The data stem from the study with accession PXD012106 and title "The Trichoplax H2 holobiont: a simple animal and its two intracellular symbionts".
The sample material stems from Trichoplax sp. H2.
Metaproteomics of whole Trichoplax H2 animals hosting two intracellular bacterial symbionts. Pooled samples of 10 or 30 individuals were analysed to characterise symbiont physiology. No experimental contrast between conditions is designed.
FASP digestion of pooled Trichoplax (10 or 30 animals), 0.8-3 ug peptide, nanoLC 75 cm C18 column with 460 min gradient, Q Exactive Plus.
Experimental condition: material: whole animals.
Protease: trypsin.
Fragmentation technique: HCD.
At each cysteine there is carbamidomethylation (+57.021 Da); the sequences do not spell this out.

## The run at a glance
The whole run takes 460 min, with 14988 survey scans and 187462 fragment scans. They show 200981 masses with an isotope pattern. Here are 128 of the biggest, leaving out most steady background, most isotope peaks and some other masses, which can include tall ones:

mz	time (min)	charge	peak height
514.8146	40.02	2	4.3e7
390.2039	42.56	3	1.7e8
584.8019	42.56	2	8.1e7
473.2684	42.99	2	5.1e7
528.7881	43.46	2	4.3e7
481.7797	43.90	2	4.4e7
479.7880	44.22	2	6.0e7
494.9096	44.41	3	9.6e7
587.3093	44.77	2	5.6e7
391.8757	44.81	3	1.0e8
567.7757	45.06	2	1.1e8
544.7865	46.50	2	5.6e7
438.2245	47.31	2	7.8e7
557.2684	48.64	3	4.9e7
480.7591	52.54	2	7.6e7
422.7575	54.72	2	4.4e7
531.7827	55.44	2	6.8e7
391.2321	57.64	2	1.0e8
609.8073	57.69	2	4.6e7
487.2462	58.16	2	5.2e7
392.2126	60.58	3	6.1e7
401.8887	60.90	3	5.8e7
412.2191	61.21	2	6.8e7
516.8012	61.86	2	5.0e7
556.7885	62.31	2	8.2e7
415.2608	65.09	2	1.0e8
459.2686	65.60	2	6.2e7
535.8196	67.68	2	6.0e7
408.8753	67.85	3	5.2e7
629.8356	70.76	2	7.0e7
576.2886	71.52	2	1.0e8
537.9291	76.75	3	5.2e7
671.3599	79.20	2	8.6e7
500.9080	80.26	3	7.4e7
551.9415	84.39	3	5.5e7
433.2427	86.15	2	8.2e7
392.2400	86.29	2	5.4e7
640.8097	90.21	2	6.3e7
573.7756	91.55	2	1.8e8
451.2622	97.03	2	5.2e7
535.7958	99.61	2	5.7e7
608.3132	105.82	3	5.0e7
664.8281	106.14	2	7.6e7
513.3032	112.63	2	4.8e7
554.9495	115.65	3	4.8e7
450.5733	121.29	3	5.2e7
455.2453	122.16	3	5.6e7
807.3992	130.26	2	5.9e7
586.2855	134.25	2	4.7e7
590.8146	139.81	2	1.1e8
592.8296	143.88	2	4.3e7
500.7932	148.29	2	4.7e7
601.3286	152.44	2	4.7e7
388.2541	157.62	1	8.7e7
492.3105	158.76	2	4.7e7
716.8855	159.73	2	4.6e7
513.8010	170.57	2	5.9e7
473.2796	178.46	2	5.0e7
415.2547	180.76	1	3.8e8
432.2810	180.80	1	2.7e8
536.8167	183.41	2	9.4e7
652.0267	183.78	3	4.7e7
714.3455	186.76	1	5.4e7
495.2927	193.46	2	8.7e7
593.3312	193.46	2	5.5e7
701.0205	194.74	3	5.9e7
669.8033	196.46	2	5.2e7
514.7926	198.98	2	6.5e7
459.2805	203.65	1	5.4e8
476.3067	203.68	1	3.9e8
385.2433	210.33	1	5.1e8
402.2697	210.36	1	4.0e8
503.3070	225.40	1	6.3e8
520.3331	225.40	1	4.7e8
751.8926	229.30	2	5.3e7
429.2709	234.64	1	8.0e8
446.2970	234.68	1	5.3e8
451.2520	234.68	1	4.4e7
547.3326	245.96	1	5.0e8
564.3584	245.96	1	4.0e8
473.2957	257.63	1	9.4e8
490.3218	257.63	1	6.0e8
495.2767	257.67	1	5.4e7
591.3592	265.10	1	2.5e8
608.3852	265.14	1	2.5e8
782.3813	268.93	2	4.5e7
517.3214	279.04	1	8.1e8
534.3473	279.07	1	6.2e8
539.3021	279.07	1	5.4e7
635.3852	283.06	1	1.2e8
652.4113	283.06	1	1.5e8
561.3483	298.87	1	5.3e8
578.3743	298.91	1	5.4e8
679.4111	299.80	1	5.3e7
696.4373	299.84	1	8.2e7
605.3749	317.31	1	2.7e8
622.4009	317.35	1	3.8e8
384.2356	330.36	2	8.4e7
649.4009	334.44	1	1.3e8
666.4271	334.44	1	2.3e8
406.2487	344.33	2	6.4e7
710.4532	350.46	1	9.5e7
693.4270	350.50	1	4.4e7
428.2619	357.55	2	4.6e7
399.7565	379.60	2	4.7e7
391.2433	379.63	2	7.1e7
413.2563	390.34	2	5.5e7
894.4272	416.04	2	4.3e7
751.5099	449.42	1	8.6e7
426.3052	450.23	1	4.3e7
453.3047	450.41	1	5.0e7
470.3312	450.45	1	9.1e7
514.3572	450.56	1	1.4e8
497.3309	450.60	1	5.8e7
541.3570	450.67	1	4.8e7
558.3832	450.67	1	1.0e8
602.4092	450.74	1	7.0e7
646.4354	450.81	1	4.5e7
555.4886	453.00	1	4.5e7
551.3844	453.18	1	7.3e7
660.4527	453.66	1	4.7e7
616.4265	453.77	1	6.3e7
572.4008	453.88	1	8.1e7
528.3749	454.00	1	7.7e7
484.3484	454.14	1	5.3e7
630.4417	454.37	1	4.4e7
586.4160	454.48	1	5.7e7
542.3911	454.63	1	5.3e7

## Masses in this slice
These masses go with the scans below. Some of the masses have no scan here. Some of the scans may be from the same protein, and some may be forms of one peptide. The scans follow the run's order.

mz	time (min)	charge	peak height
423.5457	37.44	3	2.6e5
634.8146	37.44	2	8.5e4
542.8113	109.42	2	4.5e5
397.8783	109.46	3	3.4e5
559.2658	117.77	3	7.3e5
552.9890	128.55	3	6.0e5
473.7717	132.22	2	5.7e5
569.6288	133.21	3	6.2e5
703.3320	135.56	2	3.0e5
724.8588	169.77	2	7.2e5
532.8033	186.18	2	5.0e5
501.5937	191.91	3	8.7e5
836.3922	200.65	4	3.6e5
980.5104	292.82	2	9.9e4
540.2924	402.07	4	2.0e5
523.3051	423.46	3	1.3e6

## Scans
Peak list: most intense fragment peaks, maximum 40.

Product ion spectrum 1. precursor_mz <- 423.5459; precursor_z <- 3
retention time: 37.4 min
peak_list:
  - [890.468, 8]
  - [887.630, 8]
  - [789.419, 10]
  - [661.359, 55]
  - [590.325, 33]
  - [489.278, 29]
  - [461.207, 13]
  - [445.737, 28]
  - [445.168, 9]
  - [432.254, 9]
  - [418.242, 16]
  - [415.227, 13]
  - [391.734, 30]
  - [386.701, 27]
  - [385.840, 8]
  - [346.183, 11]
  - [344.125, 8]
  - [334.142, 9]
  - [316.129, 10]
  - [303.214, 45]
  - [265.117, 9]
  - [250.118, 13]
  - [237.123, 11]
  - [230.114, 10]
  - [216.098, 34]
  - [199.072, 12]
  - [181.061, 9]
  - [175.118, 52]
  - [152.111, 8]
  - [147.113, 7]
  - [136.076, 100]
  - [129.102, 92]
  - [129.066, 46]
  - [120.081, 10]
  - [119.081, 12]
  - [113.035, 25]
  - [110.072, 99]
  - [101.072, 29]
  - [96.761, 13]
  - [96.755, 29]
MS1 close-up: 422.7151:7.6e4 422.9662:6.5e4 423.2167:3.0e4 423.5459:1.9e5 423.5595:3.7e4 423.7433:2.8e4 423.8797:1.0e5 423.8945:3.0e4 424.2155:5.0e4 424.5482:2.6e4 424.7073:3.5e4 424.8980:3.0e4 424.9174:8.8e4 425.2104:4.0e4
Fragment annotation: Imm-Q 101.072, y1-H2O 129.102, Imm-Y 136.076, y1 147.113, y2^2+ 152.111, b2-NH3 199.072, b2 216.098, internal TQ 230.114, internal YT-CO 237.123, internal YT 265.117, y2 303.214, y7-NH3^2+ 386.701, y3 418.242, y8^2+ 445.737, y4 489.278, y5 590.325, y6 661.359, y7 789.419, y8 890.468
Possible peptides: {"TNYTQATADRK": "very high, 99%"}

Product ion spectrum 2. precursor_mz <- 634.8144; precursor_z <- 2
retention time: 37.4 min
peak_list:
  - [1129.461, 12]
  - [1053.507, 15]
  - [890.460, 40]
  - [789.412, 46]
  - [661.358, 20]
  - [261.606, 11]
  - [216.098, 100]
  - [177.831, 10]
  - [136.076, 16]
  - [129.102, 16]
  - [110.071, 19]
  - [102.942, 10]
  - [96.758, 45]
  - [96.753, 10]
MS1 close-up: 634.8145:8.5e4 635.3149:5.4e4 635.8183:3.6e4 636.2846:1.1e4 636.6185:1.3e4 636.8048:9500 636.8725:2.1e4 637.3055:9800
The same neutral mass as scan 1, in a different charge state and at about the same time. Shared peaks include that scan's b2, y6, y7 and y8.
Fragment annotation: y1-H2O 129.102, Imm-Y 136.076, b2 216.098, y6 661.358, y7 789.412, y8 890.460
Possible peptides: {"TNYTQATADRK": "high, 90%"}

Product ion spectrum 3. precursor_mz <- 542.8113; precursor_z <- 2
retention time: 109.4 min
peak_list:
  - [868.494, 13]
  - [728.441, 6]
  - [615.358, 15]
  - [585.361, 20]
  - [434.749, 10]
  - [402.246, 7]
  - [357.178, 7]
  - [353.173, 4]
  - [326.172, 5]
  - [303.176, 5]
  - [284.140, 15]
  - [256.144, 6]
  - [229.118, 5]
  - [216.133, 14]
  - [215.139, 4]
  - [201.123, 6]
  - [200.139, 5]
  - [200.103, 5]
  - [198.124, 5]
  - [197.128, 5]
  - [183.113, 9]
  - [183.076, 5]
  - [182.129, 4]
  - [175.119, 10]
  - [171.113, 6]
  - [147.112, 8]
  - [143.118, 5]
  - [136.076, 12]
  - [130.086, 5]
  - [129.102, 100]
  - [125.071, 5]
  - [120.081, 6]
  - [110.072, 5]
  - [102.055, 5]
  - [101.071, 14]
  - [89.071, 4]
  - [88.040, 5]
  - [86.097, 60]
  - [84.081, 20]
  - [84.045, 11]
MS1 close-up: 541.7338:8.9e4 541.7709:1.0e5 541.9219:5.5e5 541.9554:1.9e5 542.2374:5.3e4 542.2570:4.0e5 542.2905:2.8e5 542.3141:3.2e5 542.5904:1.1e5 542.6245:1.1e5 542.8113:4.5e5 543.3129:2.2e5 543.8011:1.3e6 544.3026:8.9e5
Fragment annotation: Imm-Q-NH3 84.045, Imm-L/I 86.097, Imm-D 88.040, Imm-Q 101.071, y1 175.119, a2 201.123, b2 229.118, y2 303.176, b3 357.178, y3 402.246, y5 615.358, y6 728.441
Possible peptides: {"LDQINVVQR": "very high, 99%"}

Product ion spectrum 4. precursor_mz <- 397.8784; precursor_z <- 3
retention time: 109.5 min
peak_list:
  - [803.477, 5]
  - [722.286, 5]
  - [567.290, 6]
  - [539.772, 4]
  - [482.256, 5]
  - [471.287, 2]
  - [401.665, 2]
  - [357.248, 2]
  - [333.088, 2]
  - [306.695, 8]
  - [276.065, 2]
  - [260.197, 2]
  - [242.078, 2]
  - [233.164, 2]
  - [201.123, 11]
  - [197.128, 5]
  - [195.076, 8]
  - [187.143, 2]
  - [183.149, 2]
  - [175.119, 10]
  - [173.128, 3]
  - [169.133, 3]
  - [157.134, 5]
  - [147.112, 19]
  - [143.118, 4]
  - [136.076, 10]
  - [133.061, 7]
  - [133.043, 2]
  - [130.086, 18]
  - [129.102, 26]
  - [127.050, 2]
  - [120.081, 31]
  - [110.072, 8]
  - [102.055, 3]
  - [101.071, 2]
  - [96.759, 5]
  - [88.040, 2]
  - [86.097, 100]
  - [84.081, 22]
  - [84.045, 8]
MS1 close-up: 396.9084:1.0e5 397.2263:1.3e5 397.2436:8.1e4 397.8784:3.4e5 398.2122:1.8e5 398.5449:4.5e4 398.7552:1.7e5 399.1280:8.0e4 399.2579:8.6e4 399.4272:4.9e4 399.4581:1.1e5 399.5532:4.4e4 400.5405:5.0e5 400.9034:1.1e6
Fragment annotation: Imm-K-NH3 84.081, Imm-L/I 86.097, Imm-D 88.040, Imm-F 120.081, y1-H2O 129.102, y1-NH3 130.086, Imm-C(cam) 133.043, y1 147.112, a2 201.123, y2 260.197, internal DC 276.065, internal DCG 333.088, y3 357.248, y4 471.287, y8^2+ 482.256, y9^2+ 539.772, y7 803.477
Possible peptides: {"IDCGFKNPLK": "very high, 99%"}

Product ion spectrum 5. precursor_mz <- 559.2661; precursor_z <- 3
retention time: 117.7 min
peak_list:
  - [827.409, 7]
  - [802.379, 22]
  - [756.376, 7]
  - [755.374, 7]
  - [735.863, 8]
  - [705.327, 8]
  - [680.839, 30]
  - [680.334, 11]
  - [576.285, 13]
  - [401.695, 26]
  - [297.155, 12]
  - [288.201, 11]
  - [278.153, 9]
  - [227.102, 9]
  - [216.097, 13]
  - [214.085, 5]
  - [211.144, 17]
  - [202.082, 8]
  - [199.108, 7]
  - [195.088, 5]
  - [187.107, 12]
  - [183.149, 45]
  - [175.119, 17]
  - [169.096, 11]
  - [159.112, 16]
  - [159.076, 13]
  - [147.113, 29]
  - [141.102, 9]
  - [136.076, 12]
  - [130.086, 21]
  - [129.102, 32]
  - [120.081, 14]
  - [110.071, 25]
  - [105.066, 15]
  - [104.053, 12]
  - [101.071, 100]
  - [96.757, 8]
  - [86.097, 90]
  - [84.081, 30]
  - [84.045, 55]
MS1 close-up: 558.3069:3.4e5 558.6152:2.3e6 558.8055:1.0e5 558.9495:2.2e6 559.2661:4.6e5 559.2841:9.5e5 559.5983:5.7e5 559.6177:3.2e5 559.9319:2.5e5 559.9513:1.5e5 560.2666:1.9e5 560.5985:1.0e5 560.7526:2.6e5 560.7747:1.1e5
Fragment annotation: Imm-E-H2O 84.045, Imm-L/I 86.097, Imm-Q 101.071, Imm-H 110.071, Imm-Y 136.076, y1 175.119, b2 202.082, y6^2+ 401.695, y4 576.285, y5 705.327, y6 802.379
Possible peptides: {"SNQCLASLPEYTHR": "high, 90%"}

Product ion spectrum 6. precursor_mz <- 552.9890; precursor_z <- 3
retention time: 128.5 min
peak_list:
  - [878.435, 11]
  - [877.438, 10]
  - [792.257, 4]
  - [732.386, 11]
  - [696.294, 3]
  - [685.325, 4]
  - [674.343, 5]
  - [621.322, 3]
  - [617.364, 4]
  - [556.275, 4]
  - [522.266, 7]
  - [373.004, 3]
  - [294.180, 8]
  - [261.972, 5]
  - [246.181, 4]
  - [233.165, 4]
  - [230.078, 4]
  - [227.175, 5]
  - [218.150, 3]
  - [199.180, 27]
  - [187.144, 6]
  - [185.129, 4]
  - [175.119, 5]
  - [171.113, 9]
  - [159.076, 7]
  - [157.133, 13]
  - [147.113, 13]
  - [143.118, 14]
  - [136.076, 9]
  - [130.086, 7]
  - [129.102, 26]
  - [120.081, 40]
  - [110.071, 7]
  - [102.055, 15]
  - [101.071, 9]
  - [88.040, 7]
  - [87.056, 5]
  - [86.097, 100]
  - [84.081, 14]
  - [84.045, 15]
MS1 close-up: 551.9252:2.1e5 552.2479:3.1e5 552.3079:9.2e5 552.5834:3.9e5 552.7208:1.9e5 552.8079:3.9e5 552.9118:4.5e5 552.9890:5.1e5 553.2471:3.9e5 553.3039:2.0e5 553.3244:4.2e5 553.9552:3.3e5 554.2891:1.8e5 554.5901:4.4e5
Fragment annotation: Imm-Q-NH3 84.045, Imm-K-NH3 84.081, Imm-L/I 86.097, Imm-D 88.040, Imm-Q 101.071, y1-H2O 129.102, y1-NH3 130.086, a2 143.118, y1 147.113, b2 171.113, y2 246.181, y6 617.364, y7 732.386
Possible peptides: {"VAKPTITTIDATQAVK": "high, 90%"}

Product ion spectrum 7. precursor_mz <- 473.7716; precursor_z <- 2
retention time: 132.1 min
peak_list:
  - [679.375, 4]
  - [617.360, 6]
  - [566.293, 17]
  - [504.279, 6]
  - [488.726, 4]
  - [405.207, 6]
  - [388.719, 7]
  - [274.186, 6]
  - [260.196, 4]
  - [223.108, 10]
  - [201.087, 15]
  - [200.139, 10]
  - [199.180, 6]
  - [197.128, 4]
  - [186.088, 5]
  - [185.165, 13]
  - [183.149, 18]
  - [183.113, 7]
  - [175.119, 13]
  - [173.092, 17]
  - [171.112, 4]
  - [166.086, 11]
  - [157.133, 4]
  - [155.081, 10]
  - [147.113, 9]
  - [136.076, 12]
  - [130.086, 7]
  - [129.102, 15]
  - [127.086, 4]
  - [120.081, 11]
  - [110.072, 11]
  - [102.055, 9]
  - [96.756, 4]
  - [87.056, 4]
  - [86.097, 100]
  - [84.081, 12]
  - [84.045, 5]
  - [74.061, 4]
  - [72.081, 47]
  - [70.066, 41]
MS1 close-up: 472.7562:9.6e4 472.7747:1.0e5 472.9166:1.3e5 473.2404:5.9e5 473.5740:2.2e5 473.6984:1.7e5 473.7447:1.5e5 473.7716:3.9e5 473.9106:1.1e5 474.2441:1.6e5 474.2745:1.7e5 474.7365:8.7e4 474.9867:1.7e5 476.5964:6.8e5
Fragment annotation: Imm-P 70.066, Imm-V 72.081, Imm-E-H2O 84.045, Imm-L/I 86.097, Imm-E 102.055, internal GP-CO 127.086, Imm-Y 136.076, internal GP 155.081, b2 171.112, y1 175.119, y2 274.186, y6^2+ 388.719, y4 566.293, y5 679.375
Possible peptides: {"IGPIYEVR": "very high, 99%"}

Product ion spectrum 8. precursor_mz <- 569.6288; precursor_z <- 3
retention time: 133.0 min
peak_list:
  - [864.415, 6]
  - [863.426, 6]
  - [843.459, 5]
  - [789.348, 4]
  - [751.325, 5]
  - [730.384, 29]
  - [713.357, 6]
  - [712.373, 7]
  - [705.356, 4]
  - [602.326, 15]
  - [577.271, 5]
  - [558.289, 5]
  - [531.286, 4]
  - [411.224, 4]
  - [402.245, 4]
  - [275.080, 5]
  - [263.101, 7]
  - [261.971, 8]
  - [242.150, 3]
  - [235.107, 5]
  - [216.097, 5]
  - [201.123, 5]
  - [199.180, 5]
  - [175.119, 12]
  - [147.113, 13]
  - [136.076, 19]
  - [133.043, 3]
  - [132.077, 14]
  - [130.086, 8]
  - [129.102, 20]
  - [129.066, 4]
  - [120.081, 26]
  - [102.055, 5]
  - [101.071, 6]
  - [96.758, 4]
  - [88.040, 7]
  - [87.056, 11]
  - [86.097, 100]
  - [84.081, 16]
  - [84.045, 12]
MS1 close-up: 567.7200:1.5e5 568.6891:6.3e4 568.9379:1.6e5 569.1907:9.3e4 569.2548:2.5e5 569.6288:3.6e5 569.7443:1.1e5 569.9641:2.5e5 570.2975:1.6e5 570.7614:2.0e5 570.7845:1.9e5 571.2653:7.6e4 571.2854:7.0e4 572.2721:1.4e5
Fragment annotation: Imm-E-H2O 84.045, Imm-K-NH3 84.081, Imm-L/I 86.097, Imm-N 87.056, Imm-Q 101.071, a1 102.055, Imm-Y 136.076, y1 175.119, internal IQ 242.150, y3 402.245, y4 531.286, y5 602.326, y6-H2O 712.373, y6-NH3 713.357, y6 730.384, b6 751.325, y7 843.459, b7 864.415
Possible peptides: {"EKSEYNIIQAENIR": "very high, 99%"}

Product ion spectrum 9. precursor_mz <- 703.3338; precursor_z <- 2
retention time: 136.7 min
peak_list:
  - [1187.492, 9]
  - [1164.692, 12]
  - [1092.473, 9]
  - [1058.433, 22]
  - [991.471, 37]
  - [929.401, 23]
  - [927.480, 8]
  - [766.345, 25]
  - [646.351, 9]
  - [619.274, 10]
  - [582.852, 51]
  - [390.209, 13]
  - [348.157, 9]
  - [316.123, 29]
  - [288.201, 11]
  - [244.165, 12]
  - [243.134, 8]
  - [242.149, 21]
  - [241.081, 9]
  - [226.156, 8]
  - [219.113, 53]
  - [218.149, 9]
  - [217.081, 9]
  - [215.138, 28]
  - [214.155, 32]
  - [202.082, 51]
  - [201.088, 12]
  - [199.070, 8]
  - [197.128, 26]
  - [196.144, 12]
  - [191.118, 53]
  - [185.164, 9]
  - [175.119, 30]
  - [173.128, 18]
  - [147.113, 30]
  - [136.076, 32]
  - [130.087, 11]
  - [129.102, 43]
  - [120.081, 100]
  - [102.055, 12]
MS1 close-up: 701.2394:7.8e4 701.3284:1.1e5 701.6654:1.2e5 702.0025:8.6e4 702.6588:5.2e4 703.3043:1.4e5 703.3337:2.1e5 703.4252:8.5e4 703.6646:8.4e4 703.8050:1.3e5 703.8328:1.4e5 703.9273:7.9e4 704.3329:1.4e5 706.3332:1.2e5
Fragment annotation: no ion series assigned
Possible peptides: unidentified

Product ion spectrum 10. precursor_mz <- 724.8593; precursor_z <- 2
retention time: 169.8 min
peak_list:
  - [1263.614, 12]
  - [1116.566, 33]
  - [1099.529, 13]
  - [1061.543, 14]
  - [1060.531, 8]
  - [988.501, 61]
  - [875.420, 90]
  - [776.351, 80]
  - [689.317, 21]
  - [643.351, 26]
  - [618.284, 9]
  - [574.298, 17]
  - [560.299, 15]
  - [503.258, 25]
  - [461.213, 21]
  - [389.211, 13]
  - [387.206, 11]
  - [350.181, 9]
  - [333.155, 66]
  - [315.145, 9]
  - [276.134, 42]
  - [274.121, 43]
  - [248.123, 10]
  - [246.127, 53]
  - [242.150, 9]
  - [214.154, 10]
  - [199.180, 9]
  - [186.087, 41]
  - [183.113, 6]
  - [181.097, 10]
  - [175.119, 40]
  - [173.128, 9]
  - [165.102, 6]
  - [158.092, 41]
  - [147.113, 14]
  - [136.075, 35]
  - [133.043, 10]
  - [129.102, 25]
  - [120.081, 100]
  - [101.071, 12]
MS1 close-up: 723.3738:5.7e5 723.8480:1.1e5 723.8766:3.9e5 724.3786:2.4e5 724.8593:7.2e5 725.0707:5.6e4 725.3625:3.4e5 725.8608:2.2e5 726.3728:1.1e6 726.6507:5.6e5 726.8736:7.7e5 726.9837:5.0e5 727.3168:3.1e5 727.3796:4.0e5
Fragment annotation: Imm-Q 101.071, Imm-F 120.081, a2 158.092, y1 175.119, b2 186.087, internal QI-CO 214.154, internal QI 242.150, internal FQ 276.134, b3-H2O 315.145, b3 333.155, y3 389.211, b4 461.213, y4 503.258, b5 574.298, y5 618.284, y6 689.317, y7 776.351, y8 875.420, y9 988.501, y10-NH3 1099.529, y10 1116.566, y11 1263.614
Possible peptides: {"NAFQIVSADNVDR": "very high, 99%"}

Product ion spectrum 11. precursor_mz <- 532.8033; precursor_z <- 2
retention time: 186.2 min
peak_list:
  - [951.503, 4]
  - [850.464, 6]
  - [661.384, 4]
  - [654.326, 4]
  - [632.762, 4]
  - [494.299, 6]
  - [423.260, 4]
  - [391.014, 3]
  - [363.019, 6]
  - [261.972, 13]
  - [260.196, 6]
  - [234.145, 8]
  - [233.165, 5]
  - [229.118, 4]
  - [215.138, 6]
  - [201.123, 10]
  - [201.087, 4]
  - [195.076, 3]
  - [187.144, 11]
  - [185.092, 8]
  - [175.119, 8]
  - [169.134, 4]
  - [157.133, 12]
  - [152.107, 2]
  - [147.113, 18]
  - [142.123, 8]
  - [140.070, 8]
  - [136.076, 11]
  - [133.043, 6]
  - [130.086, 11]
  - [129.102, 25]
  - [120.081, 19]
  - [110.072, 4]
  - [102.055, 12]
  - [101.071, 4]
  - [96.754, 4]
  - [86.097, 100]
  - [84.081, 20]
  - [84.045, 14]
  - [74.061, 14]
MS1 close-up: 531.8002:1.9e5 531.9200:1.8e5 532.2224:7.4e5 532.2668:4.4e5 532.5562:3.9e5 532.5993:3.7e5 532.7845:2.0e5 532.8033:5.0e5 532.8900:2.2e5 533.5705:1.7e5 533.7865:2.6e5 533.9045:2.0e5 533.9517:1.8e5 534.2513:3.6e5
Fragment annotation: Imm-T 74.061, Imm-Q-NH3 84.045, Imm-K-NH3 84.081, Imm-L/I 86.097, Imm-Q 101.071, Imm-F 120.081, y1-H2O 129.102, y1-NH3 130.086, y1 147.113, a2 187.144, internal IS 201.123, b2 215.138, y2 260.196, y4 494.299, y7 850.464, y8 951.503
Possible peptides: {"LTDQISFLK": "very high, 99%"}

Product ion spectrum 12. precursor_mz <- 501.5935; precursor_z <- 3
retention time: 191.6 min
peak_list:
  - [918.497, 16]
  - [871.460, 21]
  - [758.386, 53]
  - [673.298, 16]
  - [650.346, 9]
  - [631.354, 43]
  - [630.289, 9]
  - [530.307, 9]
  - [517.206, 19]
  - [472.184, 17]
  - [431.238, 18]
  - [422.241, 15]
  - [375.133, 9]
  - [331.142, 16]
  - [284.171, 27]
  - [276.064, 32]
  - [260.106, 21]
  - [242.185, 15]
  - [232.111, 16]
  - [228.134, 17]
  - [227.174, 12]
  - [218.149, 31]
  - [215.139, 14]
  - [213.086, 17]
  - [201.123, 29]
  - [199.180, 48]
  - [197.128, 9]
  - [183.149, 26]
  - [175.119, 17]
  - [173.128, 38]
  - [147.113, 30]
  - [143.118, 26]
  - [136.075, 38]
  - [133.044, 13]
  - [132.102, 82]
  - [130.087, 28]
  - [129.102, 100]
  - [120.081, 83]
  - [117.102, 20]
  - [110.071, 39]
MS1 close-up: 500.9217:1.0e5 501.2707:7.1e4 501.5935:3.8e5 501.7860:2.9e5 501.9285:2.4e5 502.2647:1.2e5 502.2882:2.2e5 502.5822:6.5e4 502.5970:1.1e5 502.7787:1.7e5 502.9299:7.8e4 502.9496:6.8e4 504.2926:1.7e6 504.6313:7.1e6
Fragment annotation: Imm-H 110.071, Imm-F 120.081, y1-H2O 129.102, y1-NH3 130.087, Imm-C(cam) 133.044, y1 147.113, a2 232.111, b2 260.106, y2 284.171, b3 375.133, y3 431.238, b4 472.184, y4 530.307, y5 631.354, y8 918.497
Possible peptides: {"VCDPLSTVTVFHK": "very high, 99%"}

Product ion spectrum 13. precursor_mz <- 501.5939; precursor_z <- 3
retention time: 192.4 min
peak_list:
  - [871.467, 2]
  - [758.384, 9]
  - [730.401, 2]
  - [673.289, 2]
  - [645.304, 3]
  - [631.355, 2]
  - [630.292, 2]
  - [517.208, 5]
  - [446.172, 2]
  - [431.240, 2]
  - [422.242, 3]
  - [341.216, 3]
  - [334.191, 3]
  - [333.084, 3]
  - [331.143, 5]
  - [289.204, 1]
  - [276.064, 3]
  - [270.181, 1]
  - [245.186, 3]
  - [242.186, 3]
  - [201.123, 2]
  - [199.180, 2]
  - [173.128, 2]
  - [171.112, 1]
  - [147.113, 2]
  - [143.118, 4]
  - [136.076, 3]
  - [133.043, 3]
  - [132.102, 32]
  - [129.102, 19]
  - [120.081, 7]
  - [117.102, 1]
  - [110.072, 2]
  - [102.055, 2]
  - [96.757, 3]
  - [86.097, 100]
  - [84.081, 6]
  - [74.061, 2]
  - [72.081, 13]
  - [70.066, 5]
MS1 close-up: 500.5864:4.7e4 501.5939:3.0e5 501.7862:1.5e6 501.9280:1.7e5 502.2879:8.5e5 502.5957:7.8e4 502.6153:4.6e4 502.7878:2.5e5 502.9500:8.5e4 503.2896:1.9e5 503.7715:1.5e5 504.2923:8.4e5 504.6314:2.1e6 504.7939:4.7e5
The same precursor as scan 12. The peaks in common include that scan's y1, y3 and y5.
Fragment annotation: Imm-P 70.066, Imm-V 72.081, y1^2+ 74.061, Imm-K-NH3 84.081, Imm-L/I 86.097, Imm-H 110.072, Imm-F 120.081, y1-H2O 129.102, Imm-C(cam) 133.043, y1 147.113, internal LS-CO 173.128, internal LS 201.123, internal CD 276.064, y3 431.240, y5 631.355
Possible peptides: {"VCDPLSTVTVFHK": "high, 90%"}

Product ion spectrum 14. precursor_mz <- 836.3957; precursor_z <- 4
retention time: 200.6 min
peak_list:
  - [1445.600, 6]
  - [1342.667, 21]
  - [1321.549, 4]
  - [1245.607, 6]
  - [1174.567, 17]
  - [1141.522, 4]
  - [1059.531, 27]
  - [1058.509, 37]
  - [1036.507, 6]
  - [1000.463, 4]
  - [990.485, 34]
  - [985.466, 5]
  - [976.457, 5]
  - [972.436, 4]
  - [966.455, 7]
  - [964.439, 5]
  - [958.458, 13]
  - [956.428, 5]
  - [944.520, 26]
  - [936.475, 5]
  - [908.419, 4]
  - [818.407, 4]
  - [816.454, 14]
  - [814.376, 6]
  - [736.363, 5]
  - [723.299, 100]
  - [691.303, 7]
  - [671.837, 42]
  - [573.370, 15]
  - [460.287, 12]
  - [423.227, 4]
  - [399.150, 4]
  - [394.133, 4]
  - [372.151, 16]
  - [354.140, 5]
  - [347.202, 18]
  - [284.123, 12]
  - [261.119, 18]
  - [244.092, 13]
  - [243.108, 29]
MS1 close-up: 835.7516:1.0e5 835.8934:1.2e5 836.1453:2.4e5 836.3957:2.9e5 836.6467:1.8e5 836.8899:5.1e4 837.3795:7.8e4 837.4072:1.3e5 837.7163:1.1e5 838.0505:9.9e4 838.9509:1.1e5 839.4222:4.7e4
Fragment annotation: no ion series assigned
Possible peptides: none found

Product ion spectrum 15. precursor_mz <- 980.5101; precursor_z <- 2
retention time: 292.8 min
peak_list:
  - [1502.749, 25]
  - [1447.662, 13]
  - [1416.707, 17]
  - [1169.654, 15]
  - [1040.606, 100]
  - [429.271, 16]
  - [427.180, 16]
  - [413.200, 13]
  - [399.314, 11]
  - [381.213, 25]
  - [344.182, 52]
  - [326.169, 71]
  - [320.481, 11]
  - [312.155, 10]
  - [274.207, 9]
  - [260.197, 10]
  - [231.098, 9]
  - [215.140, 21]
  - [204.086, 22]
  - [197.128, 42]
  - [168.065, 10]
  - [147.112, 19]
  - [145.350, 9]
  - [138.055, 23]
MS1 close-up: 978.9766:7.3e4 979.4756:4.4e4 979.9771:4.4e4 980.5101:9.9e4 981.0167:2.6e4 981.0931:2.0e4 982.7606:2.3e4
Fragment annotation: no ion series assigned
Possible peptides: unidentified

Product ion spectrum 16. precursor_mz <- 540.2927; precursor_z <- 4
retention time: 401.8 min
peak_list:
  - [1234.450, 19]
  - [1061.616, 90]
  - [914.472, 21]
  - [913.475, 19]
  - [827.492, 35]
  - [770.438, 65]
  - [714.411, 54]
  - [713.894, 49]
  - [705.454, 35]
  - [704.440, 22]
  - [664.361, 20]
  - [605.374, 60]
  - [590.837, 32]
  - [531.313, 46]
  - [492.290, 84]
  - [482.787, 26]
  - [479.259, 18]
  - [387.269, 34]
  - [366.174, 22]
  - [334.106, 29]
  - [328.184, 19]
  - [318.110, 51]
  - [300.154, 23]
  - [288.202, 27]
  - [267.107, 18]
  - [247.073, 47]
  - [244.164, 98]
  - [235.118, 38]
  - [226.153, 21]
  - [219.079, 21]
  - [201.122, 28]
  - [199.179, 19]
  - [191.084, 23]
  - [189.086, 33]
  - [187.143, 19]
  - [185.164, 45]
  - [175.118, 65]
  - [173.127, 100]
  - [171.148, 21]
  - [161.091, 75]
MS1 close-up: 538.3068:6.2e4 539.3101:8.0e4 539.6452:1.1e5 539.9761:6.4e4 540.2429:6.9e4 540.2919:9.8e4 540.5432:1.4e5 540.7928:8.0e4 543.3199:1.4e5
Fragment annotation: a2 161.091, y1 175.118, b2 189.086, y2 288.202, internal DAI 300.154, internal MDA 318.110, internal SMD 334.106, internal VEH 366.174, y3 387.269, internal LVEH 479.259, y8^2+ 482.787, y9^2+ 531.313, y11^2+ 664.361, y12^2+ 713.894, y13^2+ 770.438, y9 1061.616
Possible peptides: {"TSMDAILVEHPHLNNVVLR": "very high, 99%"}

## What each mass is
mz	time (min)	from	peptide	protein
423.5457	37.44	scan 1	TNYTQATADRK	Dynein regulatory complex subunit 2 (B3SAP1)
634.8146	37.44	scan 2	TNYTQATADRK	Dynein regulatory complex subunit 2 (B3SAP1)
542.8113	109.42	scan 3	LDQINVVQR	F-BAR domain-containing protein (B3RTJ9)
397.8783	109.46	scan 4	IDCGFKNPLK	F-BAR domain-containing protein (B3RTJ9)
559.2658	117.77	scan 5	SNQCLASLPEYTHR	Cilia- and flagella-associated protein 161 (B3RSA7)
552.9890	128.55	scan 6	VAKPTITTIDATQAVK	Dynein regulatory complex subunit 2 (B3SAP1)
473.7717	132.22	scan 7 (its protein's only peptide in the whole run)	IGPIYEVR	RRM domain-containing protein (B3RKQ3) (rests on one peptide)
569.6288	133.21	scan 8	EKSEYNIIQAENIR	F-BAR domain-containing protein (B3RTJ9)
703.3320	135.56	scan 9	unlabelled	-
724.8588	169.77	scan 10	NAFQIVSADNVDR	Cilia- and flagella-associated protein 161 (B3RSA7)
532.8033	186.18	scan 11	LTDQISFLK	Dynein regulatory complex subunit 2 (B3SAP1)
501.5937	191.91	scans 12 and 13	VCDPLSTVTVFHK	F-BAR domain-containing protein (B3RTJ9)
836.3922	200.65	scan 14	unlabelled	-
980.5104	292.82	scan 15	unlabelled	-
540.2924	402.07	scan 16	TSMDAILVEHPHLNNVVLR	F-BAR domain-containing protein (B3RTJ9)
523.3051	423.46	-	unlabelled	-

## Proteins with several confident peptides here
- Scans 1, 2, 6 and 11: 3 peptides of Dynein regulatory complex subunit 2 (TRIADDRAFT_32405, B3SAP1, Trichoplax adhaerens). These scans cover residues 236-246, 273-281 and 481-496 of its 499 residues.
- Scans 3, 4, 8, 12, 13 and 16: 5 peptides of F-BAR domain-containing protein (TRIADDRAFT_55951, B3RTJ9, Trichoplax adhaerens). These scans cover residues 82-95, 106-114, 124-133, 289-307 and 394-406 of its 421 residues.
- Scans 5 and 10: 2 peptides of Cilia- and flagella-associated protein 161 (TRIADDRAFT_54530, B3RSA7, Trichoplax adhaerens). These scans cover residues 115-127 and 214-227 of its 264 residues.